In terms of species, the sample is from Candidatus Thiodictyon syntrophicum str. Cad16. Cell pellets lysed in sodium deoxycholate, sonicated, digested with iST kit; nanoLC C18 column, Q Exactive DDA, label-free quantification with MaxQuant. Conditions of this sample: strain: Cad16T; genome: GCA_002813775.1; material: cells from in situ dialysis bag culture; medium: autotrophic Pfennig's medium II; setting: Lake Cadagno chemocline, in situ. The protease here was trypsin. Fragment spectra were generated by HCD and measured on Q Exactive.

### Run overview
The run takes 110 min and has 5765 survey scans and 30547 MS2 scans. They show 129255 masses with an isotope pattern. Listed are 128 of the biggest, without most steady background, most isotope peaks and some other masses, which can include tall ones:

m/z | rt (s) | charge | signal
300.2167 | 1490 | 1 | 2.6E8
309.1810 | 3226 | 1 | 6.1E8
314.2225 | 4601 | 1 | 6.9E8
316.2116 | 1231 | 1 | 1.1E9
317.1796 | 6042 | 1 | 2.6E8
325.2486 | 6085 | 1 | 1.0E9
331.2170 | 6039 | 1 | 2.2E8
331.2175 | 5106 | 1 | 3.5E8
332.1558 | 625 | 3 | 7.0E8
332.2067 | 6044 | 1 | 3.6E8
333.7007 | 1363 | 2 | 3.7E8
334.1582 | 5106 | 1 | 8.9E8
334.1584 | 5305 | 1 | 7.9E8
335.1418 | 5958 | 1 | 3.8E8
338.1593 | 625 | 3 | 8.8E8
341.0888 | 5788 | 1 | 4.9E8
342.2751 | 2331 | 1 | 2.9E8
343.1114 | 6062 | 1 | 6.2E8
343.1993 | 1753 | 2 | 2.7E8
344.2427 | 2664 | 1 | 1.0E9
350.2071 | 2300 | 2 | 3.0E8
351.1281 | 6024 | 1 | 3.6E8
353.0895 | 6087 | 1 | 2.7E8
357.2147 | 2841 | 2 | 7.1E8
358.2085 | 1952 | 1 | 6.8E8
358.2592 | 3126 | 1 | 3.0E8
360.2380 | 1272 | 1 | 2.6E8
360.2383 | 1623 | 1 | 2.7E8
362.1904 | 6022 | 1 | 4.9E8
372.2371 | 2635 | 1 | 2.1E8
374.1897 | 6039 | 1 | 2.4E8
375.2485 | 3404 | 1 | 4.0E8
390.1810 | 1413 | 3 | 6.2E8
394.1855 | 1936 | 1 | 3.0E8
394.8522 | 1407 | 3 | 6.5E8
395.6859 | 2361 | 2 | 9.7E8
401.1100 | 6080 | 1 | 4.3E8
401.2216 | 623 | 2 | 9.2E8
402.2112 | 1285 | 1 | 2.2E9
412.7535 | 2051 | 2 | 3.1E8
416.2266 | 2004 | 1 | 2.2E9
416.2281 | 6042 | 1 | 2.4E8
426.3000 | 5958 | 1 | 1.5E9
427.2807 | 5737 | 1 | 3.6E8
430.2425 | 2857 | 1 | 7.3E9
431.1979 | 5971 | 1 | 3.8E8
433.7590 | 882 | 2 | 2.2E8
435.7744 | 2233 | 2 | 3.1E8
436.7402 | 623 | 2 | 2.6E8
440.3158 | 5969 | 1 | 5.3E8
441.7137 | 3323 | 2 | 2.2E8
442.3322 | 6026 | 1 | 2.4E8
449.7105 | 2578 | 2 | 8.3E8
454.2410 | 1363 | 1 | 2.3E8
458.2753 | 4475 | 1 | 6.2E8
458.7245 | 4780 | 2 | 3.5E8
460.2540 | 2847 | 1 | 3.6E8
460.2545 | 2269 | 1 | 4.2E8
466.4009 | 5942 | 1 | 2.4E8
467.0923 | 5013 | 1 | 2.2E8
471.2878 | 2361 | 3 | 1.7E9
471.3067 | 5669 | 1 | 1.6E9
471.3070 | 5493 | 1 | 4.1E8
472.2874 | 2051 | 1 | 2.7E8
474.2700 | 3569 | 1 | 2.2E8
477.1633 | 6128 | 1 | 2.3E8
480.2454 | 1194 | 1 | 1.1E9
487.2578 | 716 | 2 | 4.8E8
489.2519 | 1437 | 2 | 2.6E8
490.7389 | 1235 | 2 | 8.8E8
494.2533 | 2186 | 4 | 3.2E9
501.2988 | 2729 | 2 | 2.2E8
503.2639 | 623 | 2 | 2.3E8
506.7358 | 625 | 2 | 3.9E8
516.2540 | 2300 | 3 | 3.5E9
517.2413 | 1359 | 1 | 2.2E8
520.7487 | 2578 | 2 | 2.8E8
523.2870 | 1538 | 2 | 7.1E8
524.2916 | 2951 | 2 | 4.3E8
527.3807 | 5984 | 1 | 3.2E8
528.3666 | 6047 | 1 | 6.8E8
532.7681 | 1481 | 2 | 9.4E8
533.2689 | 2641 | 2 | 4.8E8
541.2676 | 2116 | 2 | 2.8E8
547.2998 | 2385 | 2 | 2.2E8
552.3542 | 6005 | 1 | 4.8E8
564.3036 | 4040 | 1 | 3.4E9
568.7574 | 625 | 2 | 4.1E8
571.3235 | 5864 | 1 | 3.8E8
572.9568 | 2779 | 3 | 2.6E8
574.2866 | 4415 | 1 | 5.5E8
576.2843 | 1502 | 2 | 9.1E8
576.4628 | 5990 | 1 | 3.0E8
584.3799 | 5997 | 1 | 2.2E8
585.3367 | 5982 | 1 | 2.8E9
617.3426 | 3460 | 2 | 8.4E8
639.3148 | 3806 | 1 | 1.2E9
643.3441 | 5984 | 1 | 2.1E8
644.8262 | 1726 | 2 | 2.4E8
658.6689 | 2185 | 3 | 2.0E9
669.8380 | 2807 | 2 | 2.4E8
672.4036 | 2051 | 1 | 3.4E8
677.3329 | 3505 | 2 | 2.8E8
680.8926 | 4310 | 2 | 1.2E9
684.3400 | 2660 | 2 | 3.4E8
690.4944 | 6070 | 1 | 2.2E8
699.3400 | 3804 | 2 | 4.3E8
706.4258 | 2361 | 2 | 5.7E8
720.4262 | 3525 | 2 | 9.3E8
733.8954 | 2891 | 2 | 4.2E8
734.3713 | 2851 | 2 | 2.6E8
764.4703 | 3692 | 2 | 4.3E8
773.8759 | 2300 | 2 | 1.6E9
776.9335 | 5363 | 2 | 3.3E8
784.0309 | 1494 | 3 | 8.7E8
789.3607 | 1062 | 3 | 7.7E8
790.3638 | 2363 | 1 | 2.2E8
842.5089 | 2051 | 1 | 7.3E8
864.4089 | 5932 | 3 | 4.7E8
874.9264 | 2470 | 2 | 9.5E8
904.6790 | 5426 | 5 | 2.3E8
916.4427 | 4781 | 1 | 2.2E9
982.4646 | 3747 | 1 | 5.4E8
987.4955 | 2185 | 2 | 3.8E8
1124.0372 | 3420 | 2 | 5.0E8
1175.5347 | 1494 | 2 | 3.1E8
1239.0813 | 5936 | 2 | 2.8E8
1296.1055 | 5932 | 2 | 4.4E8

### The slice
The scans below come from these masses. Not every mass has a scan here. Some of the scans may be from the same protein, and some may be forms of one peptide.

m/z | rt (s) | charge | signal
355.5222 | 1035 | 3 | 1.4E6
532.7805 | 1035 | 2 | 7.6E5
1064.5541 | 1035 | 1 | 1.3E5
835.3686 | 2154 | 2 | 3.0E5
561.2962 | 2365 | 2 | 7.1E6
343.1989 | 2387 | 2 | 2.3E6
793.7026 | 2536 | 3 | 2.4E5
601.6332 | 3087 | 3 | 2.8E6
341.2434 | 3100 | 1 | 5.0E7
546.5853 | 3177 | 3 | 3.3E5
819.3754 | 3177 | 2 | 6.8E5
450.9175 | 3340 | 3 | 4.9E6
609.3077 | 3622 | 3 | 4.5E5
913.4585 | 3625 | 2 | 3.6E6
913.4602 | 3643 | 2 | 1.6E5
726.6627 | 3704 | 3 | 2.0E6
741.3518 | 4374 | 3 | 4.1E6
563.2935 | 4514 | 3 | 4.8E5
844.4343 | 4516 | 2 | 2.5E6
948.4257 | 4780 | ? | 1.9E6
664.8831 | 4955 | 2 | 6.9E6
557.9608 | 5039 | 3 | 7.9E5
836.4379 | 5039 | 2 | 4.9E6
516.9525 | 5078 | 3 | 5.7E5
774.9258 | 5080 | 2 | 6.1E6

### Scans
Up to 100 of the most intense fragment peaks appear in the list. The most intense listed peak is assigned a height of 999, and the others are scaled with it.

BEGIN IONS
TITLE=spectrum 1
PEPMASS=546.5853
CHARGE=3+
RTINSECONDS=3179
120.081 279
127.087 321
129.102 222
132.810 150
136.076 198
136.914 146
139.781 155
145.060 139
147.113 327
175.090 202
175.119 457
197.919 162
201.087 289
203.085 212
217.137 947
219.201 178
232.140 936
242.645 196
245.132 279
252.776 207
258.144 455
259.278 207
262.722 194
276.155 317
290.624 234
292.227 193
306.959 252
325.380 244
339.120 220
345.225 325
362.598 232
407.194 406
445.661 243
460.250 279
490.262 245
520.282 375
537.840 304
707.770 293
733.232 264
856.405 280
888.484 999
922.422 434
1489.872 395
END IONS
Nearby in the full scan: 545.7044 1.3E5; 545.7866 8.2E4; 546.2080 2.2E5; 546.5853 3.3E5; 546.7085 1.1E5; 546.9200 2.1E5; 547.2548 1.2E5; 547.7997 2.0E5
Peptide candidates:
- MIEAAAEGSEELMEK: 90%
What each peak is:
129.102	y1-H2O
147.113	y1
217.137	a2
245.132	b2
258.144	y2-H2O
276.155	y2
407.194	y3
520.282	y4
922.422	y8

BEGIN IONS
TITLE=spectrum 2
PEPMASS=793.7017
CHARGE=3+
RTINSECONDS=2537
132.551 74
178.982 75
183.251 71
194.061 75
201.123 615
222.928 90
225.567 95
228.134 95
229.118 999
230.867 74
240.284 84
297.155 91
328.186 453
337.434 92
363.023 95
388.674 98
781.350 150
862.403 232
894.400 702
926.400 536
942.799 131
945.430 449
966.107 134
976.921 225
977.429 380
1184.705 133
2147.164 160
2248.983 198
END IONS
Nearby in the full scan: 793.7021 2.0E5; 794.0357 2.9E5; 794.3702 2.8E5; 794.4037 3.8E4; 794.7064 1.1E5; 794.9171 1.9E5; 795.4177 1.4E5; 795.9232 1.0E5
Peptide candidates:
- VEVVTPEENM(+15.99)GDVM(+15.99)GDLNSRR: 60%
What each peak is:
201.123	a2
228.134	internal LN
229.118	b2
328.186	b3
894.400	y16-CH4SO 2+
926.400	y16 2+
976.921	y17 2+
977.429	y17 2+ isotope

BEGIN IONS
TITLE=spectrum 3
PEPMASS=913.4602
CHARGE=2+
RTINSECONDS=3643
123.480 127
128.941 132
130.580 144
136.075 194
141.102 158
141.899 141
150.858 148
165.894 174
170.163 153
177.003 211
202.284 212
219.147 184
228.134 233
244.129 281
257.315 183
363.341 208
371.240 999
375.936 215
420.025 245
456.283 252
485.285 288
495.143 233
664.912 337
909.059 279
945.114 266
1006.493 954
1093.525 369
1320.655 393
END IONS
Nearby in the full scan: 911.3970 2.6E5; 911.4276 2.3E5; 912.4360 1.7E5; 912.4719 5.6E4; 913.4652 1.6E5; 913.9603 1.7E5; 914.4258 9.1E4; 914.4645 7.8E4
Peptide candidates:
- VYSGVLNSGDSVYNPVR: 90%
What each peak is:
136.075	imm Y
228.134	internal LN
244.129	internal SGV
371.240	y3
485.285	y4
1006.493	y9
1093.525	y10
1320.655	y12

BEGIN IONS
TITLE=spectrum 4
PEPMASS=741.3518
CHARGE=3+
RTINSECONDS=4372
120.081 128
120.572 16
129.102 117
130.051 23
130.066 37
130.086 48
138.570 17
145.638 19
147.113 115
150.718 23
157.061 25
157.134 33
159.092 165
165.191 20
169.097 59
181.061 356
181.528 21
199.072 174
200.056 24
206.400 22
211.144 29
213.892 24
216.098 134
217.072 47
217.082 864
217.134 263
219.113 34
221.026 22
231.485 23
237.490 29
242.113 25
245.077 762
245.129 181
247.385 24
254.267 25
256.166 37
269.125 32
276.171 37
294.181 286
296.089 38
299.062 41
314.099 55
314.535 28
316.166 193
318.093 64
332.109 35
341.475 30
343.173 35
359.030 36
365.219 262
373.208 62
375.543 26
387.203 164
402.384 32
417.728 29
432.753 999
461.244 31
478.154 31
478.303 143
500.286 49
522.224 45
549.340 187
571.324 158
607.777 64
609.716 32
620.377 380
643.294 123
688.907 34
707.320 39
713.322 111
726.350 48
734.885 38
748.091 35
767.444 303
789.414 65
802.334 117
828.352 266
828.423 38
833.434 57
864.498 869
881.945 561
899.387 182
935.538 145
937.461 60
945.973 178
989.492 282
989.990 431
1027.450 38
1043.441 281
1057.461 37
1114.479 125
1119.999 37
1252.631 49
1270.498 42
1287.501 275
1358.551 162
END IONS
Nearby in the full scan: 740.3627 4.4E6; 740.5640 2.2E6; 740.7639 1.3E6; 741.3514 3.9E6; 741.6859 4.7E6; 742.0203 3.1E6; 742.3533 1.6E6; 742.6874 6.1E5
Peptide candidates:
- DESQGERPASDDAPFAALAFK: 99%
What each peak is:
120.081	imm F
129.102	y1-H2O
130.086	y1-NH3
147.113	y1
169.097	internal PA
216.098	internal SQ
217.082	a2
217.134	internal PF-CO
219.113	internal FA
245.077	b2
245.129	internal PF
256.166	internal AAL
276.171	y2-H2O
294.181	y2
314.099	b3-H2O
316.166	internal APF
318.093	internal SDD
332.109	b3
343.173	internal GER
365.219	y3
387.203	internal APFA
432.753	y8 2+
478.303	y4
500.286	internal PFAAL
549.340	y5
571.324	internal PFAALA
620.377	y6
767.444	y7
802.334	b7
828.352	b16-H2O 2+
864.498	y8
881.945	y17 2+
899.387	b8
935.538	y9
937.461	y18-NH3 2+
945.973	y18 2+
989.492	y19 2+
989.990	y19 2+ isotope
1057.461	b10
1252.631	y12
1287.501	b12
1358.551	b13

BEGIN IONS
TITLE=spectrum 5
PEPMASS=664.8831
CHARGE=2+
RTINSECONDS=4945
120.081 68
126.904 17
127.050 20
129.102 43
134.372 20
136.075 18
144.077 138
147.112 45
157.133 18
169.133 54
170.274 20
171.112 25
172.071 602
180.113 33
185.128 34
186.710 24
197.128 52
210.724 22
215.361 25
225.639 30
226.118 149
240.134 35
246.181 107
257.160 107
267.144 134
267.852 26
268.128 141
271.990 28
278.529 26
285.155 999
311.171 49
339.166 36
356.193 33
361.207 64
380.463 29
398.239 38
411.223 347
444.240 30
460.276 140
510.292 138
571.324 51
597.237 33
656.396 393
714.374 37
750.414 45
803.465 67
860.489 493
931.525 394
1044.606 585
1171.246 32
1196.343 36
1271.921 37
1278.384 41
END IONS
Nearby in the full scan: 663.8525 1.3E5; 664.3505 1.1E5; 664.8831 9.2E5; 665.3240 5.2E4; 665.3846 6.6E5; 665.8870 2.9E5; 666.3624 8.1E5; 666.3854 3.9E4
Peptide candidates:
- NGILAGFPVVDVK: 99%
What each peak is:
120.081	imm F
129.102	y1-H2O
144.077	a2
147.112	y1
157.133	internal LA-CO
169.133	internal PV-CO
171.112	internal GI
172.071	b2
185.128	internal LA
197.128	internal PV
246.181	y2
257.160	a3
267.144	b3-H2O
268.128	b3-NH3
285.155	b3
361.207	y3
398.239	b4
411.223	internal PVVD
460.276	y4
510.292	internal PVVDV
656.396	y6
803.465	y7
860.489	y8
931.525	y9
1044.606	y10

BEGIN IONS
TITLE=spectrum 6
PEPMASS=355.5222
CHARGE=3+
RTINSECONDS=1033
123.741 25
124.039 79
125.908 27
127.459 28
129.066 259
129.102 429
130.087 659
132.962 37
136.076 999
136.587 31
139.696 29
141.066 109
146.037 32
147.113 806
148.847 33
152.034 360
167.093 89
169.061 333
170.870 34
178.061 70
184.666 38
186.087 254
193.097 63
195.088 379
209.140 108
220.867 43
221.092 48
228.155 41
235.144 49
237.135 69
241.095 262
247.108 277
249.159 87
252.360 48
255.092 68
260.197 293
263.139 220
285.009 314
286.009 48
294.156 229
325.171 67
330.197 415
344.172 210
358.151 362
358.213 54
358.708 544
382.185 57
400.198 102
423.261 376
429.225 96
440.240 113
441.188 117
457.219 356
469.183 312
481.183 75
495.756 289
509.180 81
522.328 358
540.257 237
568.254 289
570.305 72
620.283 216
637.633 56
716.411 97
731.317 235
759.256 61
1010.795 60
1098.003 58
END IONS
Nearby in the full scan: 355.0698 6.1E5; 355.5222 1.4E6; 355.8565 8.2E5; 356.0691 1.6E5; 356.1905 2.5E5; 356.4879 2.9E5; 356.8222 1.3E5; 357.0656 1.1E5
Peptide candidates:
- GQYGHVYIK: 99%
What each peak is:
129.102	y1-H2O
130.087	y1-NH3
136.076	imm Y
147.113	y1
167.093	internal GH-CO
169.061	b2-NH3
186.087	b2
193.097	internal YG-CO
195.088	internal GH
209.140	internal HV-CO
221.092	internal YG
235.144	internal VY-CO
237.135	internal HV
260.197	y2
263.139	internal VY
294.156	internal GHV
330.197	y5 2+
358.151	internal YGH
358.708	y6 2+
400.198	internal HVY
423.261	y3
440.240	y7 2+
457.219	internal YGHV
495.756	y8-NH3 2+
522.328	y4
716.411	y6

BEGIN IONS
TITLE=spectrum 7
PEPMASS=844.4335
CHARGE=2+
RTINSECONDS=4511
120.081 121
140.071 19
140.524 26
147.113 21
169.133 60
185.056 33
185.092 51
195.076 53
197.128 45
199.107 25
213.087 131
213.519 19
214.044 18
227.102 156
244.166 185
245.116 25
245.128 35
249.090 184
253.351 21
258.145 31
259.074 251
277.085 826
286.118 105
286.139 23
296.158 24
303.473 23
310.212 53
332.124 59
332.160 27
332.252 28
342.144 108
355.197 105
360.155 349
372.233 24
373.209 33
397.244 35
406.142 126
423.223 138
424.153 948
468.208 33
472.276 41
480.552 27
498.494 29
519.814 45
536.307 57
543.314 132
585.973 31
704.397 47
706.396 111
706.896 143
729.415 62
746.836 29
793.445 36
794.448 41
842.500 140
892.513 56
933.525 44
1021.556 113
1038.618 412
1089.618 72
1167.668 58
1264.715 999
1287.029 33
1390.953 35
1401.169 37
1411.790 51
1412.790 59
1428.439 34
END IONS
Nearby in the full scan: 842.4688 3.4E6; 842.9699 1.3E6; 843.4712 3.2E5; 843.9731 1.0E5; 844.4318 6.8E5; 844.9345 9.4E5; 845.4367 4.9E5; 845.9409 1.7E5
Peptide candidates:
- M(+15.99)EFPEPVISVAVEPK: 99%
What each peak is:
120.081	imm F
147.113	y1
169.133	internal PV-CO
197.128	internal PV
199.107	internal PE-CO
213.087	b2-CH4SO
227.102	internal PE
244.166	y2
245.128	internal FP
249.090	a2
258.145	internal SVA
259.074	b2-H2O
277.085	b2
310.212	internal PVI
355.197	y3-H2O
360.155	b3-CH4SO
373.209	y3
397.244	internal PVIS
406.142	b3-H2O
423.223	internal PEPV
424.153	b3
472.276	y4
519.814	y10 2+
536.307	internal PEPVI
543.314	y5
706.396	y13 2+
706.896	y13 2+ isotope
729.415	y7
842.500	y8
1038.618	y10
1167.668	y11
1264.715	y12
1411.790	y13
1412.790	y13 isotope

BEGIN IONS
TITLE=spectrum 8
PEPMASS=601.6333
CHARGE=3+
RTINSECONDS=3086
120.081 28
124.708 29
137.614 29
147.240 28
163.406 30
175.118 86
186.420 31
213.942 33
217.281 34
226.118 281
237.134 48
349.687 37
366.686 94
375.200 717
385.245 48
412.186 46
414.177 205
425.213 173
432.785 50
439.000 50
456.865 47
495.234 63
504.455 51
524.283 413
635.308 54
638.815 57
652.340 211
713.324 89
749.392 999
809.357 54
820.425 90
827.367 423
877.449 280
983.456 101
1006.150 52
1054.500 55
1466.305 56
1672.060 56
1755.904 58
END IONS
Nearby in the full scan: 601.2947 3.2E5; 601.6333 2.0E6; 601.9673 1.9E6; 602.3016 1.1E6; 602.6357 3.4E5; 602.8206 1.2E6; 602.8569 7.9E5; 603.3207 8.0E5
Peptide candidates:
- EFHVEANVGAPQVSYR: 99%
What each peak is:
120.081	imm F
175.118	y1
226.118	internal PQ
237.134	internal HV
366.686	y6-NH3 2+
375.200	y6 2+
414.177	b3
425.213	y3
495.234	b4-H2O
524.283	y4
635.308	y5-NH3
652.340	y5
713.324	b6
749.392	y6
809.357	b7-H2O
820.425	y7
827.367	b7
877.449	y8
983.456	b9
1054.500	b10

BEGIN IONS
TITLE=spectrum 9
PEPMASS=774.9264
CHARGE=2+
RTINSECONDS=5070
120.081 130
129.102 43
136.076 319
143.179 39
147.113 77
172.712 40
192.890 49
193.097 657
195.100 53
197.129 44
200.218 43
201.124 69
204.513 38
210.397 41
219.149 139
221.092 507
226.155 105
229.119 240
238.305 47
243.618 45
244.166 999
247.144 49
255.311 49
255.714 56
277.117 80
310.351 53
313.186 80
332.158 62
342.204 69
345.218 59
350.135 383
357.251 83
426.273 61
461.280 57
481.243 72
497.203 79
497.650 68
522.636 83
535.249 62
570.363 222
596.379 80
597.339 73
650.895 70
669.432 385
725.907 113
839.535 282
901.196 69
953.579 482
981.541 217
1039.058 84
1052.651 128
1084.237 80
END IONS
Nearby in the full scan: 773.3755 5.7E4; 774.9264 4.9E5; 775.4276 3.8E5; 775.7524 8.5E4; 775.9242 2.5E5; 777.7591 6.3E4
Peptide candidates:
- GYEFVNGIVGGVIPK: 99%
What each peak is:
120.081	imm F
129.102	y1-H2O
136.076	imm Y
147.113	y1
193.097	a2
219.149	internal FV-CO
221.092	b2
226.155	y2-H2O
244.166	y2
247.144	internal FV
277.117	internal EF
313.186	internal VGGV
350.135	b3
357.251	y3
497.203	b4
570.363	y6
669.432	y7
839.535	y9
953.579	y10
1052.651	y11

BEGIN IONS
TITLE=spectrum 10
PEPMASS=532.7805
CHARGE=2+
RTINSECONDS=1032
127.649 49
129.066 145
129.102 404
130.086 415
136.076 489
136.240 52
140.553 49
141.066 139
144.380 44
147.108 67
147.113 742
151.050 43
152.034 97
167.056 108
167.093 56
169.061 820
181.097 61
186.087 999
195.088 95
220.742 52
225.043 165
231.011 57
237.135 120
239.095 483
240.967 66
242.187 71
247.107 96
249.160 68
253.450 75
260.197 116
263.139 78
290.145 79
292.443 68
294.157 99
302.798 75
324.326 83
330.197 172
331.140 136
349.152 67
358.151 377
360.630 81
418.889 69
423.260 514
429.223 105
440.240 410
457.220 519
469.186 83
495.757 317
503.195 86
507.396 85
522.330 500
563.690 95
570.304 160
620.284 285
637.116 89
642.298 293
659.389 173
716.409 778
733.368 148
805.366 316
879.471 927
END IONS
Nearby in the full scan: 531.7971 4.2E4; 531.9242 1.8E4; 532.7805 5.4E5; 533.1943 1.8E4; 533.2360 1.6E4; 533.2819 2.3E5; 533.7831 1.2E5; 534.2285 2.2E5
The same neutral mass as scan 6, in a different charge state and at about the same time. Recurring here: that scan's b2, y1, y2, y3, y4, y5 2+, y6 and y7 2+.
Peptide candidates:
- GQYGHVYIK: 99%
What each peak is:
129.102	y1-H2O
130.086	y1-NH3
136.076	imm Y
147.113	y1
167.093	internal GH-CO
169.061	b2-NH3
186.087	b2
195.088	internal GH
237.135	internal HV
242.187	y2-H2O
260.197	y2
263.139	internal VY
294.157	internal GHV
330.197	y5 2+
331.140	b3-H2O
349.152	b3
358.151	internal YGH
423.260	y3
440.240	y7 2+
457.220	internal YGHV
495.757	y8-NH3 2+
522.330	y4
642.298	b6
659.389	y5
716.409	y6
805.366	b7
879.471	y7

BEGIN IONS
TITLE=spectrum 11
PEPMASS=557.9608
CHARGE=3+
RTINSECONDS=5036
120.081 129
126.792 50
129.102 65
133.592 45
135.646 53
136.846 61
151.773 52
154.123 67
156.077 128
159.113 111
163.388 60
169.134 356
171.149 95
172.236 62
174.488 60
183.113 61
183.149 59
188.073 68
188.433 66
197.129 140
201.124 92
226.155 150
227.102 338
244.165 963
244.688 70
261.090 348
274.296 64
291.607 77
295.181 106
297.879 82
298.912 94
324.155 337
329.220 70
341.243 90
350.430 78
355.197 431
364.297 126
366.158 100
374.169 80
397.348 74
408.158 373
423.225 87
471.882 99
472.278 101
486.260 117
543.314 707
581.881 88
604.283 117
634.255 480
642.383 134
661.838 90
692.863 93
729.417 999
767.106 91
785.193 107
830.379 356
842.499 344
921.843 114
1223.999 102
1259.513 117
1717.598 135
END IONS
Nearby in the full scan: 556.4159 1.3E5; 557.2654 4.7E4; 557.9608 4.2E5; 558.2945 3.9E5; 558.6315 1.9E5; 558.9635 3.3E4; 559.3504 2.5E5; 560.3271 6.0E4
Relative to scan 7, this peptide measures about 15.99 Da lighter. The peaks in common include that scan's y2, y4, y5, y7 and y8. Moved by the same mass: that scan's b2 to 261.090, b3 to 408.158.
Peptide candidates:
- MEFPEPVISVAVEPK: 99%
What each peak is:
120.081	imm F
129.102	y1-H2O
169.134	internal PV-CO
183.113	internal IS-H2O
197.129	internal PV
201.124	internal IS
226.155	y2-H2O
227.102	internal PE
244.165	y2
261.090	b2
324.155	internal PEP
355.197	y3-H2O
374.169	internal EFP
408.158	b3
423.225	internal PEPV
472.278	y4
543.314	y5
634.255	b5
642.383	y6
729.417	y7
830.379	b7
842.499	y8

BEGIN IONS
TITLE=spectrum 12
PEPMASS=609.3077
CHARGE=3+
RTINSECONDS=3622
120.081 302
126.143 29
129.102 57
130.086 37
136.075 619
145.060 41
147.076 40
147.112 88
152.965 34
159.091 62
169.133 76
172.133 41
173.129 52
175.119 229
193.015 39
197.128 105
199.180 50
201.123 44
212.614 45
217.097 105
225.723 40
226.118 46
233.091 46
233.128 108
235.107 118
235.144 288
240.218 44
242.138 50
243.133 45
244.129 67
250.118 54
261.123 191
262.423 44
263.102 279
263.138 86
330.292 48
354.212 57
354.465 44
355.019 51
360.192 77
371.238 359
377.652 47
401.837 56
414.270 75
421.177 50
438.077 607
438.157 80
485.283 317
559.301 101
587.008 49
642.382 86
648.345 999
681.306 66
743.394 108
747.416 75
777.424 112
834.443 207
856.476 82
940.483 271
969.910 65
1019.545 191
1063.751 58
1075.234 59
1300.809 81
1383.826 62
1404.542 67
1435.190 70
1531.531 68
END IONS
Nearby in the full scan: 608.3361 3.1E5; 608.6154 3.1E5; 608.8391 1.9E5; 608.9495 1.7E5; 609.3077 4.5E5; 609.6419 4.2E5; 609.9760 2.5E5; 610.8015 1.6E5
Peptide candidates:
- VYSGVLNSGDSVYNPVR: 90%
What each peak is:
136.075	imm Y
175.119	y1
226.118	internal SGV-H2O
235.144	a2
244.129	internal SGV
263.138	b2
354.212	y3-NH3
371.238	y3
485.283	y4
648.345	y5
747.416	y6
834.443	y7

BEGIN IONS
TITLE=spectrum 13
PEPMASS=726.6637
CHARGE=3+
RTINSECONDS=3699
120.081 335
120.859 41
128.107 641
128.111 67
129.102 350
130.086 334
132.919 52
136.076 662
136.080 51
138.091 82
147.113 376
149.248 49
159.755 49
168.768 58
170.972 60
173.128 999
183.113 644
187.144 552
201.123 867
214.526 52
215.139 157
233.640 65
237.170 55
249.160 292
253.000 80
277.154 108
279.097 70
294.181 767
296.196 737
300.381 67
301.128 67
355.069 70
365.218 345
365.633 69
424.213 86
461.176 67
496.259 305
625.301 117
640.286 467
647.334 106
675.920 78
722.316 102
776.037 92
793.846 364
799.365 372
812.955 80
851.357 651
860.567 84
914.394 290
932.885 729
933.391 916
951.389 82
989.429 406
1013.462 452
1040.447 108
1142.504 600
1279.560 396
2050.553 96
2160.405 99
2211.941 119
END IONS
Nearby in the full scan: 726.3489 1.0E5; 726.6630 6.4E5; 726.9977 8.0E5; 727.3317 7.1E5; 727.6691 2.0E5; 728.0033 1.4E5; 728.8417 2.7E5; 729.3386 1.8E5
Peptide candidates:
- VTLYDGSYHEVDSSEMAFK: 99%
What each peak is:
120.081	imm F
129.102	y1-H2O
130.086	y1-NH3
136.076	imm Y
147.113	y1
173.128	a2
183.113	y3 2+
187.144	internal TL-CO
201.123	b2
215.139	internal TL
277.154	y2-NH3
279.097	internal YD
294.181	y2
296.196	b3-H2O
301.128	internal YH
365.218	y3
496.259	y4
625.301	y5
640.286	y11 2+
793.846	y14 2+
799.365	y7
851.357	y15 2+
914.394	y8
932.885	y16 2+
933.391	y16 2+ isotope
989.429	y17 2+
1013.462	y9
1142.504	y10
1279.560	y11

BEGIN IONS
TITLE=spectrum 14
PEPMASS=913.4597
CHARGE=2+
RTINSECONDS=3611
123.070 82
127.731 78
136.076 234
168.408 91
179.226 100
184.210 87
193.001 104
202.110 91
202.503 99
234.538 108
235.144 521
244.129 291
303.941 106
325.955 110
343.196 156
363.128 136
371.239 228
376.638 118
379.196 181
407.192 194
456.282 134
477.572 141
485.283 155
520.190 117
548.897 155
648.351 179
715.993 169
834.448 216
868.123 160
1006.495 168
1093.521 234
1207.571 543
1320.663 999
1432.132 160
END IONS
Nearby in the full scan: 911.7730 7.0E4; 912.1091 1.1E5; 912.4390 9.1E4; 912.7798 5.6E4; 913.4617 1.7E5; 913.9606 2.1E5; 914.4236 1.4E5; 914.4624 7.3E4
The same precursor as scan 3. Recurring here: that scan's y3, y4, y9, y10 and y12.
Peptide candidates:
- VYSGVLNSGDSVYNPVR: 99%
What each peak is:
136.076	imm Y
235.144	a2
244.129	internal SGV
371.239	y3
379.196	a4
407.192	b4
485.283	y4
648.351	y5
834.448	y7
1006.495	y9
1093.521	y10
1207.571	y11
1320.663	y12

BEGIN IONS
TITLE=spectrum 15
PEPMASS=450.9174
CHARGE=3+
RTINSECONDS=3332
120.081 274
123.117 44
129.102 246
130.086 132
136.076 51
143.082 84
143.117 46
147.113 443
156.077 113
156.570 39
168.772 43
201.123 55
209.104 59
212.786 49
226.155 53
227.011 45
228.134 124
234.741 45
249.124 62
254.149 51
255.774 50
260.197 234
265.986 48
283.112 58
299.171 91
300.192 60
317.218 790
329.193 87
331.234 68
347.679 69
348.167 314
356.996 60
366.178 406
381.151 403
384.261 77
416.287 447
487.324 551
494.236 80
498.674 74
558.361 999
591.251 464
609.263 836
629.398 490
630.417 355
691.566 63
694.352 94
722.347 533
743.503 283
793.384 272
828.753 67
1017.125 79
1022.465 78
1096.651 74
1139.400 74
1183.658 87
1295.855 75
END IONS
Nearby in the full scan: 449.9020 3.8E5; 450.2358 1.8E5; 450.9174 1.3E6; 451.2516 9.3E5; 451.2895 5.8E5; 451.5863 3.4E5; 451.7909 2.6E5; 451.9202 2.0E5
Peptide candidates:
- EVHAGDIAAAVGLK: 99%
What each peak is:
129.102	y1-H2O
130.086	y1-NH3
143.082	internal AA
147.113	y1
201.123	a2
209.104	internal HA
228.134	internal AVG
260.197	y2
299.171	internal AAVG
300.192	y3-NH3
317.218	y3
329.193	y11 3+
348.167	b3-H2O
366.178	b3
381.151	internal HAGD
416.287	y4
487.324	y5
494.236	b5
558.361	y6
591.251	b6-H2O
609.263	b6
629.398	y7
694.352	a7
722.347	b7
793.384	b8

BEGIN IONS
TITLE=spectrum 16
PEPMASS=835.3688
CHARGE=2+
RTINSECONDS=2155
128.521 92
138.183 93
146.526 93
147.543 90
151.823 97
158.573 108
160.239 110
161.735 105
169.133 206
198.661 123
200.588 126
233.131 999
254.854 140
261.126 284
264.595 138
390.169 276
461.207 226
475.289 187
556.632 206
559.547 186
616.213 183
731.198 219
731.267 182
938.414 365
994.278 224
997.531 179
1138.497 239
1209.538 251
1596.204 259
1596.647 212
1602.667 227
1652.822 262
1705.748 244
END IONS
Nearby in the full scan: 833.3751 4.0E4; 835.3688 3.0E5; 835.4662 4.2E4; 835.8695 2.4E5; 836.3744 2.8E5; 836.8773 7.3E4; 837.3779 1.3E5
Peptide candidates:
- M(+15.99)IEAAAEGSEELM(+15.99)EK: 90%
What each peak is:
233.131	a2
261.126	b2
390.169	b3
461.207	b4
938.414	y8
1138.497	y10
1209.538	y11

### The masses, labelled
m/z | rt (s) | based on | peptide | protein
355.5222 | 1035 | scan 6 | GQYGHVYIK | fusA
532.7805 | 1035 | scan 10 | GQYGHVYIK | fusA
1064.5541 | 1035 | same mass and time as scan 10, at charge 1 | GQYGHVYIK | fusA
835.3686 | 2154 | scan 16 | M(+15.99)IEAAAEGSEELM(+15.99)EK | fusA
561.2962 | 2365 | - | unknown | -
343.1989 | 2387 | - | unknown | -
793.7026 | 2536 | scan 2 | VEVVTPEENM(+15.99)GDVM(+15.99)GDLNSRR (uncertain) | fusA, if the peptide is right
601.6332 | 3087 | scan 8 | EFHVEANVGAPQVSYR | fusA
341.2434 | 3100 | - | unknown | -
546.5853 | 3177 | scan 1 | MIEAAAEGSEELMEK | fusA
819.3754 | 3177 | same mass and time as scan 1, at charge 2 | MIEAAAEGSEELMEK | fusA
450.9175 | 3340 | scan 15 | EVHAGDIAAAVGLK | fusA
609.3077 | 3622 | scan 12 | VYSGVLNSGDSVYNPVR | fusA
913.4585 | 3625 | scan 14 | VYSGVLNSGDSVYNPVR | fusA
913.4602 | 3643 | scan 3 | VYSGVLNSGDSVYNPVR | fusA
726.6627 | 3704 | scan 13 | VTLYDGSYHEVDSSEMAFK | fusA
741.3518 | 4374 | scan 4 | DESQGERPASDDAPFAALAFK | fusA
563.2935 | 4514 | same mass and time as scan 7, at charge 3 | M(+15.99)EFPEPVISVAVEPK | fusA
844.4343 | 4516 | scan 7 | M(+15.99)EFPEPVISVAVEPK | fusA
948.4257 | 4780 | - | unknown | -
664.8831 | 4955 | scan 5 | NGILAGFPVVDVK | fusA
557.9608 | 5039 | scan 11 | MEFPEPVISVAVEPK | fusA
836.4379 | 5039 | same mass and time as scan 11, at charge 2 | MEFPEPVISVAVEPK | fusA
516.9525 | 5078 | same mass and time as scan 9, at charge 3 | GYEFVNGIVGGVIPK | fusA
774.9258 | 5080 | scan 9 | GYEFVNGIVGGVIPK | fusA

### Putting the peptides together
- Scans 1, 3, 4, 5, 6, 7, 8, 9, 10, 11, 12, 13, 14, 15 and 16: 10 peptides of Elongation factor G (fusA, A0A2K8UDK0, Candidatus Thiodictyon). These scans cover residues 222-236, 303-323, 338-354, 376-389, 409-423, 476-491, 512-520, 529-543 and 559-590 of its 698 residues. Scan 2 may belong here too.